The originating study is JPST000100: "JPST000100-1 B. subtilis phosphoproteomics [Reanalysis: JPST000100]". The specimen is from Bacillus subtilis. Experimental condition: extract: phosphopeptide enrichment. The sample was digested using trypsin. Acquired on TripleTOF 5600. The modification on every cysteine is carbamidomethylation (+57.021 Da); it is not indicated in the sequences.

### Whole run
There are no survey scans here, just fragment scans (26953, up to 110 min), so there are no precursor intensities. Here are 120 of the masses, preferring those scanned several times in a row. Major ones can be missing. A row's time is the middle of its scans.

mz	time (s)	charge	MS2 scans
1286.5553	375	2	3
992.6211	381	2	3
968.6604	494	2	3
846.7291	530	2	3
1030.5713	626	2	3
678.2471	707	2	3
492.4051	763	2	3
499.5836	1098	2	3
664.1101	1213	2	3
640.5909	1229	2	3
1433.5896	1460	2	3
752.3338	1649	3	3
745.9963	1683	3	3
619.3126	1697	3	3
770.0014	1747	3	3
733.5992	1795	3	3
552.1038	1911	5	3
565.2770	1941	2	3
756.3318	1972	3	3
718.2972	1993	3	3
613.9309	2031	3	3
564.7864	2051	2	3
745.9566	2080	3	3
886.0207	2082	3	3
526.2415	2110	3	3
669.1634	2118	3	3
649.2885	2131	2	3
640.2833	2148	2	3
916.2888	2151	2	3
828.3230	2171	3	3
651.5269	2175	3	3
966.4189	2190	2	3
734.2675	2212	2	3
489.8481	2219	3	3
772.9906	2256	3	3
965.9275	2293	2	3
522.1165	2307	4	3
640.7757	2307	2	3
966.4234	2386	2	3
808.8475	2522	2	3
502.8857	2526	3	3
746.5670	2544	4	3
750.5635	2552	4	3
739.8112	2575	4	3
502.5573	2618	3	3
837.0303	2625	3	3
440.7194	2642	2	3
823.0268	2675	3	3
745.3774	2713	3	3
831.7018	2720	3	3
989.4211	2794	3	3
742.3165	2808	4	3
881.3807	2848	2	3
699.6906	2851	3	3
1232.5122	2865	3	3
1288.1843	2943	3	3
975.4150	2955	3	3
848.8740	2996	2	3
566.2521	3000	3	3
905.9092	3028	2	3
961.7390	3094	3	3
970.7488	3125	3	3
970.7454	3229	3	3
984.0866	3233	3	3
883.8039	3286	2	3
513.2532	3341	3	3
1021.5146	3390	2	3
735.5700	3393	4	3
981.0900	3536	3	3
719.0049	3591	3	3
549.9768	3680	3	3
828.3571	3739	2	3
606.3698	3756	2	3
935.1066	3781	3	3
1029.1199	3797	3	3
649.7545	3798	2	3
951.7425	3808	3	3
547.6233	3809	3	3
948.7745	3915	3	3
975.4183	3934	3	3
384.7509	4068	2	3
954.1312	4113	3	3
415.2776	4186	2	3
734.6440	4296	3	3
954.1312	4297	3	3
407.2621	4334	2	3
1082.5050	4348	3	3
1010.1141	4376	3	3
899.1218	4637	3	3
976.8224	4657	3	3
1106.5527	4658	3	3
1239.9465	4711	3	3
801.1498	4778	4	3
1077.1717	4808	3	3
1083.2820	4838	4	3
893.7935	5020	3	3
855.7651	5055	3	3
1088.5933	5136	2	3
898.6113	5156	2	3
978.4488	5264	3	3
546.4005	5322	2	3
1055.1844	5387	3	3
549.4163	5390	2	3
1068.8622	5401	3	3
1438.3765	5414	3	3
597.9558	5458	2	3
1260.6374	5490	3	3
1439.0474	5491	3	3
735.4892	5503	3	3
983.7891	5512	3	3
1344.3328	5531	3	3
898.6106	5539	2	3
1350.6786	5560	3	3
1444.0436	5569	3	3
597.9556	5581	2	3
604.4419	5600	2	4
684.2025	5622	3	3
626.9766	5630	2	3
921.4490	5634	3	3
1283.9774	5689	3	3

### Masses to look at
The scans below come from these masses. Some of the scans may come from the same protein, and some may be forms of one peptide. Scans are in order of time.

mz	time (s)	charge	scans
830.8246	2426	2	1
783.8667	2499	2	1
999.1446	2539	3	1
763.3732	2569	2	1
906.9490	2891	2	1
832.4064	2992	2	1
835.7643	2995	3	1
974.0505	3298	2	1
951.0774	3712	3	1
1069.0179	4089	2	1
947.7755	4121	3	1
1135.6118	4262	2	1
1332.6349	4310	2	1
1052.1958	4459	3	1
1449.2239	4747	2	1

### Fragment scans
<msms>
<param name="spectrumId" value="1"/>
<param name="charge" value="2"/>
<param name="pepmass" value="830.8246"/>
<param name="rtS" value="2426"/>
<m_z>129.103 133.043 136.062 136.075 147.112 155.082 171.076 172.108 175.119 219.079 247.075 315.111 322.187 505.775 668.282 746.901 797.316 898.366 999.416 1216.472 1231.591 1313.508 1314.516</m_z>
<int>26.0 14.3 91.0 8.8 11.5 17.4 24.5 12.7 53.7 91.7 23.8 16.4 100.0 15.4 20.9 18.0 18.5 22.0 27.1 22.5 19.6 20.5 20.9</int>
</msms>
Likeliest peptide: DMTPGCTTEACDFR (0.99)
Fragment assignments:
175.12 → y1
322.19 → y2
668.28 → y5
797.32 → y6
898.37 → y7
999.42 → y8
1216.47 → y10
1313.51 → y11
247.08 → b2
219.08 → a2
155.08 → internal PG
315.11 → internal PGC
133.04 → C(cam) immonium
1314.52 → y11 M+1

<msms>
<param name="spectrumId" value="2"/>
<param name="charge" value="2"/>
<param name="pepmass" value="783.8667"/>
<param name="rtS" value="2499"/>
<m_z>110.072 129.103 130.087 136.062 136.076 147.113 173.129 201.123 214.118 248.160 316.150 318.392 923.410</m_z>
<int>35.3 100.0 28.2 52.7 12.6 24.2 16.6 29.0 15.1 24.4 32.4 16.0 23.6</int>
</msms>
Likeliest peptide: ISDLSQSESGWETK (0.90)
Fragment assignments:
147.11 → y1
248.16 → y2
923.41 → y8
201.12 → b2
316.15 → b3
129.10 → y1-H2O
130.09 → y1-NH3
173.13 → a2

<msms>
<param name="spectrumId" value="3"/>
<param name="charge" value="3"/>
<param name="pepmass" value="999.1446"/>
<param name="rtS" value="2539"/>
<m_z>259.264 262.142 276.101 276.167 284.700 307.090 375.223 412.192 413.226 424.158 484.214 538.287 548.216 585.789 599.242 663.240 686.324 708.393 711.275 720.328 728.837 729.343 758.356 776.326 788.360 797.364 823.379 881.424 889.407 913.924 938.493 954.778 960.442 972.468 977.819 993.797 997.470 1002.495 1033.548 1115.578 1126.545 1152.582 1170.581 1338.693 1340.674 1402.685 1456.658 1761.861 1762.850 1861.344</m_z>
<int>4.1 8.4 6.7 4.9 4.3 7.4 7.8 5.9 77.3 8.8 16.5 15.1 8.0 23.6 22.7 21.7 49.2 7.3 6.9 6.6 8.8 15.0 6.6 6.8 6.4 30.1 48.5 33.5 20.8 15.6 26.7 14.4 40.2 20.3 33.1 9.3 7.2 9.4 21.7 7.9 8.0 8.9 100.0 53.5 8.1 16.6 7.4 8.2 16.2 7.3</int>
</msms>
Likeliest peptide: M(+15.99)REDDLLIITADHGNDPIHHGTDHTR (0.99)
Fragment assignments:
276.17 → y2
413.23 → y3
686.32 → y6
823.38 → y7
412.19 → y7^2
960.44 → y8
1170.58 → y10
585.79 → y10^2
1456.66 → y13
728.84 → y13^2
797.36 → y14^2
997.47 → y18^2
548.22 → b4
663.24 → b5
776.33 → b6
889.41 → b7
1002.50 → b8
1115.58 → b9
1402.69 → b12
1152.58 → y10-H2O
720.33 → y13-NH3^2
788.36 → y14-H2O^2
484.21 → b4-CH4SO
599.24 → b5-CH4SO
938.49 → b8-CH4SO
1338.69 → b12-CH4SO
424.16 → internal DHGN
729.34 → y13^2 M+1

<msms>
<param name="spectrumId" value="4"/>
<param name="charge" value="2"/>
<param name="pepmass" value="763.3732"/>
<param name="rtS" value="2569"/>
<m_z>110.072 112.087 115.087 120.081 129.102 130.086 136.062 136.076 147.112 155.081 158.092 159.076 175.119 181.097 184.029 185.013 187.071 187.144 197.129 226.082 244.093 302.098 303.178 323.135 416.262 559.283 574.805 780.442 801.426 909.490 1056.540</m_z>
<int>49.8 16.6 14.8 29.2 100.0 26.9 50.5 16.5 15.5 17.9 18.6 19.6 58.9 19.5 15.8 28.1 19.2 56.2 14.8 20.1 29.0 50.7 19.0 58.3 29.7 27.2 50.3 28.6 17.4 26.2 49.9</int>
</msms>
Likeliest peptide: EPNEFEGGHILGAR (0.90)
Fragment assignments:
175.12 → y1
303.18 → y3
416.26 → y4
780.44 → y8
909.49 → y9
158.09 → y1-NH3
323.14 → b3-H2O
226.08 → internal EGG-H2O
244.09 → internal EGG
110.07 → H immonium
112.09 → R-NH3 immonium
120.08 → F immonium

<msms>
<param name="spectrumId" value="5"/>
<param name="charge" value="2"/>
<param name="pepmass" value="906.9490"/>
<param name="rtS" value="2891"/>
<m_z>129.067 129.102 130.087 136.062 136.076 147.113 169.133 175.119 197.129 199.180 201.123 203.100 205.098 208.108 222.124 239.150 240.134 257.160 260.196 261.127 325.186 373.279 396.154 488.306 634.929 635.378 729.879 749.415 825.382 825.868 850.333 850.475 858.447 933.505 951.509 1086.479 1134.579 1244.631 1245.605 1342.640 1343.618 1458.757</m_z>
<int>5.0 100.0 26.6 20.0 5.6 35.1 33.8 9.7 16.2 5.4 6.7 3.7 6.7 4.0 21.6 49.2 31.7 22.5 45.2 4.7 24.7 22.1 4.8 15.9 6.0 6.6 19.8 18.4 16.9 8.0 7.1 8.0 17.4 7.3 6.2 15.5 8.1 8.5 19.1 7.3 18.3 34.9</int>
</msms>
Likeliest peptide: KQPVQS(+79.97)NTTNFDILK (0.75); else KQPVQSNT(+79.97)TNFDILK (0.20); else KQPVQSNTT(+79.97)NFDILK (0.05)
Too few site-determining ions to place the modification firmly.
Fragment assignments (first sequence):
147.11 → y1
260.20 → y2
373.28 → y3
488.31 → y4
635.38 → y5
749.42 → y6
850.48 → y7
951.51 → y8
257.16 → b2
129.10 → y1-H2O
130.09 → y1-NH3
933.51 → y8-H2O
1134.58 → y10-H3PO4
1458.76 → y13-H3PO4
729.88 → y13-H3PO4^2
239.15 → b2-H2O
240.13 → b2-NH3
1342.64 → b12-H3PO4
825.38 → b14-NH3^2
169.13 → internal PV-CO
197.13 → internal PV
203.10 → internal TT
325.19 → internal QPV

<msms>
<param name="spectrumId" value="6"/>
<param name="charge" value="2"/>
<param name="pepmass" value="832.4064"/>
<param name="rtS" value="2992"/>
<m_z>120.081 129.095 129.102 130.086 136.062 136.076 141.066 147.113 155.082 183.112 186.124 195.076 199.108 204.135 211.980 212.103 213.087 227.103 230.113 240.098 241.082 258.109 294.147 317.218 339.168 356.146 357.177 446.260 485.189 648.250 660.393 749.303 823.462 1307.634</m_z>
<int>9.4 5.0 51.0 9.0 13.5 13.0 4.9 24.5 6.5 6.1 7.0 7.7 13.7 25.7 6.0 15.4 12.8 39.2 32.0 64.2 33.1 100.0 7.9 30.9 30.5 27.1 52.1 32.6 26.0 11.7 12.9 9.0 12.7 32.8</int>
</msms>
Likeliest peptide: QEVPEEEYTIELGK (0.99)
Fragment assignments:
147.11 → y1
204.14 → y2
317.22 → y3
446.26 → y4
660.39 → y6
823.46 → y7
1307.63 → y11
258.11 → b2
357.18 → b3
129.10 → y1-H2O
130.09 → y1-NH3
186.12 → y2-H2O
240.10 → b2-H2O
241.08 → b2-NH3
339.17 → b3-H2O
230.11 → a2
199.11 → internal PE-CO
227.10 → internal PE
356.15 → internal PEE
485.19 → internal PEEE
648.25 → internal PEEEY
749.30 → internal PEEEYT
136.08 → Y immonium

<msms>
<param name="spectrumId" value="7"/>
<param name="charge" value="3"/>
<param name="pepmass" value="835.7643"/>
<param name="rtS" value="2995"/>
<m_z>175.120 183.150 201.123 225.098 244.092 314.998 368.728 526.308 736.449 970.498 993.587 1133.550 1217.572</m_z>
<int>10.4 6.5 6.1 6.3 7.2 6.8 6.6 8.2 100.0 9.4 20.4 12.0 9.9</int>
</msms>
Likeliest peptide: LGGADIARSEYYSEGTVPLHTLR (0.90)
Fragment assignments:
175.12 → y1
526.31 → y4
736.45 → y6
368.73 → y6^2
993.59 → y9
970.50 → b10
201.12 → internal TV
244.09 → internal GAD

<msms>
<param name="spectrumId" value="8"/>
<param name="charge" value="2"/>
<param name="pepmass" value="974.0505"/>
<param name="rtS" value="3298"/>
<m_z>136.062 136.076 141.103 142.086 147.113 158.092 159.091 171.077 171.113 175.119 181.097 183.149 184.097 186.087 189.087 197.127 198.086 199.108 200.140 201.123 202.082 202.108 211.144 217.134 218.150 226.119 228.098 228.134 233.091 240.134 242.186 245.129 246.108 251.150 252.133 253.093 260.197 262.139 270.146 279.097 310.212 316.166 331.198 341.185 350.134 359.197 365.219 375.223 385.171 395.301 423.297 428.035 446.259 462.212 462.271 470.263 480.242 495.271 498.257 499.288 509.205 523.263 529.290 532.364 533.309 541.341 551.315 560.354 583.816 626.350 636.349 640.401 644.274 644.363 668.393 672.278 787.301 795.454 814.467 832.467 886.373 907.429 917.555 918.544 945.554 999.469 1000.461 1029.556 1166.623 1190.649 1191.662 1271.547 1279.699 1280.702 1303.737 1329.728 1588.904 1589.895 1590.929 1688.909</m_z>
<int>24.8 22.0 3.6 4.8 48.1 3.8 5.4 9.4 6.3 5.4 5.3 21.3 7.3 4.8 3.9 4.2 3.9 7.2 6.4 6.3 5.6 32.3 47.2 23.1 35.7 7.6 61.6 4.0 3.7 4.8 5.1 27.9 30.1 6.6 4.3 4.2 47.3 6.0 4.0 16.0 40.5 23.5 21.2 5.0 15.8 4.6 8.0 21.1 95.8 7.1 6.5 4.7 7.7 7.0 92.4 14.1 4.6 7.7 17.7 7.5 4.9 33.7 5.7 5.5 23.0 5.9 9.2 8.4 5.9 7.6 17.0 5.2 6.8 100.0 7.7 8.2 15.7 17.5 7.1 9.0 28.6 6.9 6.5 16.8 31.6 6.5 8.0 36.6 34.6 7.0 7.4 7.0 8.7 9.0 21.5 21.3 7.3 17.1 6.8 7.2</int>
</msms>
Likeliest peptide: STGLPLVLHGGTGIPTADIK (0.99)
Fragment assignments:
147.11 → y1
260.20 → y2
375.22 → y3
446.26 → y4
644.36 → y6
814.47 → y8
1029.56 → y11
1166.62 → y12
583.82 → y12^2
1279.70 → y13
1588.90 → y16
189.09 → b2
246.11 → b3
359.20 → b4
668.39 → b7
918.54 → b9
1190.65 → b13
1303.74 → b14
242.19 → y2-H2O
529.29 → y5-H2O
626.35 → y6-H2O
171.08 → b2-H2O
228.10 → b3-H2O
341.19 → b4-H2O
551.32 → b6-H2O
331.20 → a4
640.40 → a7
252.13 → internal PTA-H2O
270.15 → internal PTA
310.21 → internal PLV
385.17 → internal PTAD
423.30 → internal LPLV
498.26 → internal PTADI
560.35 → internal PLVLH
1191.66 → b13 M+1
1280.70 → y13 M+1

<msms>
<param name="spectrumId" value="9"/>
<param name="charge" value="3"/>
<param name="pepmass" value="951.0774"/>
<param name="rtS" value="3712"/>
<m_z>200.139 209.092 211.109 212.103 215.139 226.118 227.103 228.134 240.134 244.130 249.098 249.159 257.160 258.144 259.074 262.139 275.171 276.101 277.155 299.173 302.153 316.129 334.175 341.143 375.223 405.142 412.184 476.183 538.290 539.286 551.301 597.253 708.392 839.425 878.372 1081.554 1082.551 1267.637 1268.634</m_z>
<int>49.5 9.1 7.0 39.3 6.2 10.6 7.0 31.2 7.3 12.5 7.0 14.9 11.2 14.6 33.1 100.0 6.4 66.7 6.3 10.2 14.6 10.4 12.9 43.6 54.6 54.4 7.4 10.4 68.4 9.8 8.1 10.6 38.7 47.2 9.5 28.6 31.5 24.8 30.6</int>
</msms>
Likeliest peptide: M(+15.99)QEASNGKDTMT(+79.97)GHWEIMGLYIDK (0.40); else M(+15.99)QEASNGKDT(+79.97)MTGHWEIMGLYIDK (0.35); else M(+15.99)QEAS(+79.97)NGKDTMTGHWEIMGLYIDK (0.15)
Too few site-determining ions to place the modification firmly.
Fragment assignments (first sequence):
262.14 → y2
375.22 → y3
538.29 → y4
708.39 → y6
839.43 → y7
1081.55 → y9
1267.64 → y10
276.10 → b2
405.14 → b3
476.18 → b4
244.13 → y2-H2O
878.37 → y14-H2O^2
212.10 → b2-CH4SO
259.07 → b2-NH3
341.14 → b3-CH4SO
412.18 → b4-CH4SO
249.16 → internal LY-CO
277.16 → internal LY
302.15 → internal IMG
316.13 → internal WE
334.18 → internal GLY
1082.55 → y9 M+1
1268.63 → y10 M+1

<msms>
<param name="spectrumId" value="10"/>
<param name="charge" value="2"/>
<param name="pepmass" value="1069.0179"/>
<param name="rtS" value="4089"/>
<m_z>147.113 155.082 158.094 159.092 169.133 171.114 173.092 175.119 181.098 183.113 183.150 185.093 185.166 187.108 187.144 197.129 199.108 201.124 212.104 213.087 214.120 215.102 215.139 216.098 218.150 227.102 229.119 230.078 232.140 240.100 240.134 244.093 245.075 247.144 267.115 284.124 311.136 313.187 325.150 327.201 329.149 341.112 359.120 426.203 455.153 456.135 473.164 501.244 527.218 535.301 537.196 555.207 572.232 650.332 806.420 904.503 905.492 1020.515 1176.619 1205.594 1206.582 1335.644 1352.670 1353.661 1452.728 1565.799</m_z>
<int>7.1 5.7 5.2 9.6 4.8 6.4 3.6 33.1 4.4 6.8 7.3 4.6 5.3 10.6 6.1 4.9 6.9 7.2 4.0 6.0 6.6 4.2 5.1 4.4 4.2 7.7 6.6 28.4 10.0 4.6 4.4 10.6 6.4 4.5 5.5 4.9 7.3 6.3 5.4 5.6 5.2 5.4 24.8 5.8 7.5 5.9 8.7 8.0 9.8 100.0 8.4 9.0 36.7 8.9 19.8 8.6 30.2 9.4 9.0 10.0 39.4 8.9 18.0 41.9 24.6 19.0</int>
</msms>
Likeliest peptide: NDENVLVFGEDVGVN(+0.98)GGVFR (0.99)
Fragment assignments:
175.12 → y1
535.30 → y5
650.33 → y6
806.42 → y8
905.49 → y9
1020.52 → y10
1206.58 → y12
1353.66 → y13
1452.73 → y14
1565.80 → y15
230.08 → b2
359.12 → b3
473.16 → b4
572.23 → b5
158.09 → y1-NH3
1335.64 → y13-H2O
341.11 → b3-H2O
455.15 → b4-H2O
456.14 → b4-NH3
555.21 → b5-NH3
187.11 → internal DV-CO
214.12 → internal NV
215.10 → internal DV
216.10 → internal EN-CO
244.09 → internal EN
247.14 → internal VF
327.20 → internal NVL
329.15 → internal GVN(+0.98)G

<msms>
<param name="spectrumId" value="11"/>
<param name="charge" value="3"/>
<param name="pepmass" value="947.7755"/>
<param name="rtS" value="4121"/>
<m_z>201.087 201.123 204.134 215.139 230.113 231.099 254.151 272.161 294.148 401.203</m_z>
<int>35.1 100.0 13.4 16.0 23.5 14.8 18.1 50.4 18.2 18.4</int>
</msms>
Likeliest peptide: SLAEIGFTEEIEETGHTFEENAIM(+15.99)K (0.60)
Fragment assignments:
294.15 → y2
201.12 → b2
272.16 → b3
401.20 → b4
254.15 → b3-H2O
201.09 → internal AE
231.10 → internal TE

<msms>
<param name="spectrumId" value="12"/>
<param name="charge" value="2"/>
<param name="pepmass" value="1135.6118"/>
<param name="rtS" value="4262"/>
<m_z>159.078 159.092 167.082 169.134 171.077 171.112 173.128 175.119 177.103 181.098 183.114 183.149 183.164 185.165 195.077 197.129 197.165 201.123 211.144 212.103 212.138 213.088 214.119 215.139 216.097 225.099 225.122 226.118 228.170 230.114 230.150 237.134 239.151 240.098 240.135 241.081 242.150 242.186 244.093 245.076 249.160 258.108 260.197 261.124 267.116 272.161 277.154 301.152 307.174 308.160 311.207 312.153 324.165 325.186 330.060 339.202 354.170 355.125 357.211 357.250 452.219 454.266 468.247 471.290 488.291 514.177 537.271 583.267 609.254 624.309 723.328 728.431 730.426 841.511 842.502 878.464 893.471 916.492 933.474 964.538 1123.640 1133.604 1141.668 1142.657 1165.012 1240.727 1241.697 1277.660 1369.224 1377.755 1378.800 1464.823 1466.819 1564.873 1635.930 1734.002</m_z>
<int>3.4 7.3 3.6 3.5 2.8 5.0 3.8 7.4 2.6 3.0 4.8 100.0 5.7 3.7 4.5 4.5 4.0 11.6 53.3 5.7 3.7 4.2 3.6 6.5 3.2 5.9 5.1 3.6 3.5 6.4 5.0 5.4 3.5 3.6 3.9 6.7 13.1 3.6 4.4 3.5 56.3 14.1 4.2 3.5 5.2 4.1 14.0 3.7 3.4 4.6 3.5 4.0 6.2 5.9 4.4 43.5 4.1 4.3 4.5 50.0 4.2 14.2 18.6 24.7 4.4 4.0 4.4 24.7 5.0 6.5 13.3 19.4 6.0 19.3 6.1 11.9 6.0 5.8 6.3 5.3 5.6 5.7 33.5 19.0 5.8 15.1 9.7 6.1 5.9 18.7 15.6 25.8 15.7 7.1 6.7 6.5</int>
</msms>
Likeliest peptide: NT(+79.97)KIVAVSHVSNVLGTVNPIK (0.70)
Fragment assignments:
260.20 → y2
357.25 → y3
471.29 → y4
728.43 → y7
841.51 → y8
1141.67 → y11
1240.73 → y12
1464.82 → y14
1734.00 → y17
242.19 → y2-H2O
454.27 → y4-NH3
1123.64 → y11-H2O
272.16 → internal LGT
301.15 → internal VSN
324.17 → internal VSH
325.19 → internal NPI
357.21 → internal VAVS

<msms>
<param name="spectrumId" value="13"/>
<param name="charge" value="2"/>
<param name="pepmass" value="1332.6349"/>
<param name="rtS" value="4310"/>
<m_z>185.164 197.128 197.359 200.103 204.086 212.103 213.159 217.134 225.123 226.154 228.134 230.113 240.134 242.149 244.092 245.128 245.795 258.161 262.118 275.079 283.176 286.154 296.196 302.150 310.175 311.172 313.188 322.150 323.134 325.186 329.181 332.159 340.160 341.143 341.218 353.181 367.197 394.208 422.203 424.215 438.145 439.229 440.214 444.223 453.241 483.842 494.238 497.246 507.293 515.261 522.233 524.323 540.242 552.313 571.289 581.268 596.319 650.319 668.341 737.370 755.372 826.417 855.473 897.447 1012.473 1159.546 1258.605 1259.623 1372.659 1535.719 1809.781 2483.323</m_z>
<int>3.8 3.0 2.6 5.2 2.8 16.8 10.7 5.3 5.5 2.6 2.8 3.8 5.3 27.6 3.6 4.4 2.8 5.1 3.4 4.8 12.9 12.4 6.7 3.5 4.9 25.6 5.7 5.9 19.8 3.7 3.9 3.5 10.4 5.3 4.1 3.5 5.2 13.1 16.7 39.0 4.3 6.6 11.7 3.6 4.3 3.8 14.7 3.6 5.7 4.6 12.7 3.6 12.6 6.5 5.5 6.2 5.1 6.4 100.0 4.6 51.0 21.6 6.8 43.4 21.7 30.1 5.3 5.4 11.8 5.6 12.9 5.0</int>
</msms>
Likeliest peptide: LQAGTVWVNCYNVFDAASPFGGYK (0.99)
Fragment assignments:
310.18 → y2
367.20 → y3
424.22 → y4
571.29 → y5
668.34 → y6
755.37 → y7
826.42 → y8
897.45 → y9
1012.47 → y10
1159.55 → y11
1258.61 → y12
1372.66 → y13
1535.72 → y14
1809.78 → y16
242.15 → b2
313.19 → b3
855.47 → b8
737.37 → y7-H2O
225.12 → b2-NH3
353.18 → b4-NH3
453.24 → b5-H2O
552.31 → b6-H2O
200.10 → internal QA
212.10 → internal AGT-H2O
217.13 → internal PF-CO
230.11 → internal AGT
245.13 → internal PF
258.16 → internal VW-CO
262.12 → internal FGG
275.08 → internal NC
286.15 → internal VW
302.15 → internal PFG
329.18 → internal AGTV
332.16 → internal SPF
438.15 → internal NCY
444.22 → internal GTVW
522.23 → internal PFGGY

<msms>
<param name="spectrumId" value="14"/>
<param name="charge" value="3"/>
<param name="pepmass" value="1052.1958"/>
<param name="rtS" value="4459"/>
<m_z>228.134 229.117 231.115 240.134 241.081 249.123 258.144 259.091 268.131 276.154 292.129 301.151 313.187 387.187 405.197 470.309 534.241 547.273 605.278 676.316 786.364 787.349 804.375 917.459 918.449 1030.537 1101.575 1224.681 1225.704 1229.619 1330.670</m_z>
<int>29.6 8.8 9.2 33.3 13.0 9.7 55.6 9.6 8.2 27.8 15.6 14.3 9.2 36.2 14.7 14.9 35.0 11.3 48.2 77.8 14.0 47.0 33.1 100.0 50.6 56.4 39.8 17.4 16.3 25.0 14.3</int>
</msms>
Likeliest peptide: EKGYAVGQFNLNNLEFTQAILQAAEEEK (0.90)
Fragment assignments:
276.15 → y2
405.20 → y3
534.24 → y4
605.28 → y5
676.32 → y6
804.38 → y7
917.46 → y8
1030.54 → y9
1101.58 → y10
1229.62 → y11
1330.67 → y12
258.14 → b2
387.19 → y3-H2O
786.36 → y7-H2O
787.35 → y7-NH3
240.13 → b2-H2O
228.13 → internal NL
241.08 → internal EE-H2O
249.12 → internal FT
259.09 → internal EE
292.13 → internal GYA
301.15 → internal TQA
313.19 → internal QAI

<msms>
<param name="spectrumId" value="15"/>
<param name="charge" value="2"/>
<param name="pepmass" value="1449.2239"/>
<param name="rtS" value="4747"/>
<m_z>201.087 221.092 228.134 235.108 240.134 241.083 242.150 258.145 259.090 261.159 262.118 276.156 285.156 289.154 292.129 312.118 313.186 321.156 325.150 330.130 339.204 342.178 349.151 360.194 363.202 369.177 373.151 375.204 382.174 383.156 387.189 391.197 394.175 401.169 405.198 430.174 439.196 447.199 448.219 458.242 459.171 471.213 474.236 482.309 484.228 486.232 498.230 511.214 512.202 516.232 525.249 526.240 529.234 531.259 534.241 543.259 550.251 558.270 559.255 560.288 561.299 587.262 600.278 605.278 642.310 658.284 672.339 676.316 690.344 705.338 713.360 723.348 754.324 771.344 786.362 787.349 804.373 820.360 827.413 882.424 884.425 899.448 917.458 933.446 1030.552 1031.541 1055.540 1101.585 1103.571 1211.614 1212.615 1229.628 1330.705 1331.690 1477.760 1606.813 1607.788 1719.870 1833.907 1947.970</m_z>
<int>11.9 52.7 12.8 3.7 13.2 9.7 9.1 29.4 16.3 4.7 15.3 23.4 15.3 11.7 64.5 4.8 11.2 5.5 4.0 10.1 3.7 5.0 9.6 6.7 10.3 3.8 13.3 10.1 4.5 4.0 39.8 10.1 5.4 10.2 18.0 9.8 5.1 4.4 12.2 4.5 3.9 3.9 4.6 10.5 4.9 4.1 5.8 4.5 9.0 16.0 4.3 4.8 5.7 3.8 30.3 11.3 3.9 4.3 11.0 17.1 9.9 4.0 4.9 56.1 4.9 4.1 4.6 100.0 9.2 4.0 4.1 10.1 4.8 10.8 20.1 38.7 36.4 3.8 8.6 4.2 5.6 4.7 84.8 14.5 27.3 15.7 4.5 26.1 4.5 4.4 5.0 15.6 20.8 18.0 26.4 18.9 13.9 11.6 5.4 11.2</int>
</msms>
Against scan 14, this peptide measures about 257.13 Da lighter. Shared peaks include scan 14's y4, y5, y6, y7, y8, y9, y10 and y11.
Likeliest peptide: GYAVGQFNLNNLEFTQAILQAAEEEK (0.99)
Fragment assignments:
276.16 → y2
405.20 → y3
534.24 → y4
605.28 → y5
676.32 → y6
804.37 → y7
917.46 → y8
1030.55 → y9
1101.59 → y10
1229.63 → y11
1477.76 → y13
1606.81 → y14
1719.87 → y15
1833.91 → y16
1947.97 → y17
221.09 → b2
292.13 → b3
391.20 → b4
448.22 → b5
723.35 → b7
258.15 → y2-H2O
387.19 → y3-H2O
516.23 → y4-H2O
587.26 → y5-H2O
786.36 → y7-H2O
787.35 → y7-NH3
899.45 → y8-H2O
1211.61 → y11-H2O
1212.62 → y11-NH3
558.27 → b6-H2O
559.26 → b6-NH3
705.34 → b7-H2O
820.36 → b8-NH3
933.45 → b9-NH3
363.20 → a4
201.09 → internal AE
228.13 → internal NL
235.11 → internal YA
241.08 → internal EE-H2O
242.15 → internal LQ
259.09 → internal EE
262.12 → internal FN
285.16 → internal VGQ
312.12 → internal AEE-H2O
313.19 → internal QAI
330.13 → internal AEE
342.18 → internal NLN
375.20 → internal FNL
401.17 → internal AAEE
447.20 → internal GQFN
459.17 → internal AEEE

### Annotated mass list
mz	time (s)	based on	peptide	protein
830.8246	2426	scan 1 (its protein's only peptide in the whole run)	DMTPGCTTEACDFR	ygaF (rests on one peptide)
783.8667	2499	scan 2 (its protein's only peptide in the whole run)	ISDLSQSESGWETK	ppsC (rests on one peptide)
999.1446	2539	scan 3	M(+15.99)REDDLLIITADHGNDPIHHGTDHTR	drm
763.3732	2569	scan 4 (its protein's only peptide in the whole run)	EPNEFEGGHILGAR	yqhL (rests on one peptide)
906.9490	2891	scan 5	KQPVQS(+79.97)NTTNFDILK (site uncertain)	gpsB
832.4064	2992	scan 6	QEVPEEEYTIELGK	pdhB
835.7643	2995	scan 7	LGGADIARSEYYSEGTVPLHTLR	rpsC
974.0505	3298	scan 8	STGLPLVLHGGTGIPTADIK	fbaA
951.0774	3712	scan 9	M(+15.99)QEASNGKDTMT(+79.97)GHWEIMGLYIDK (site uncertain)	drm
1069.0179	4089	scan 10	NDENVLVFGEDVGVN(+0.98)GGVFR	pdhB
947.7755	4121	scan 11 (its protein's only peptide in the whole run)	SLAEIGFTEEIEETGHTFEENAIM(+15.99)K (uncertain)	ysnA, if the peptide is right (rests on one peptide)
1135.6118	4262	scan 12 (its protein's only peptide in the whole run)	NT(+79.97)KIVAVSHVSNVLGTVNPIK (uncertain)	sufS, if the peptide is right (rests on one peptide)
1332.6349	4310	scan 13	LQAGTVWVNCYNVFDAASPFGGYK	dhaS
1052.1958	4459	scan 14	EKGYAVGQFNLNNLEFTQAILQAAEEEK	fbaA
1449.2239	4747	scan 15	GYAVGQFNLNNLEFTQAILQAAEEEK	fbaA

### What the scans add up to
- Scans 3 and 9: 2 peptides of Phosphopentomutase (drm, P46353). These scans cover residues 78-101 and 318-343 of its 394 residues.
- Scans 6 and 10: 2 peptides of Pyruvate dehydrogenase E1 component subunit beta (pdhB, P21882). These scans cover residues 20-39 and 182-195 of its 325 residues.
- Scans 8, 14 and 15: 3 peptides of Probable fructose-bisphosphate aldolase (fbaA, P13243). These scans cover residues 15-42 and 201-220 of its 285 residues.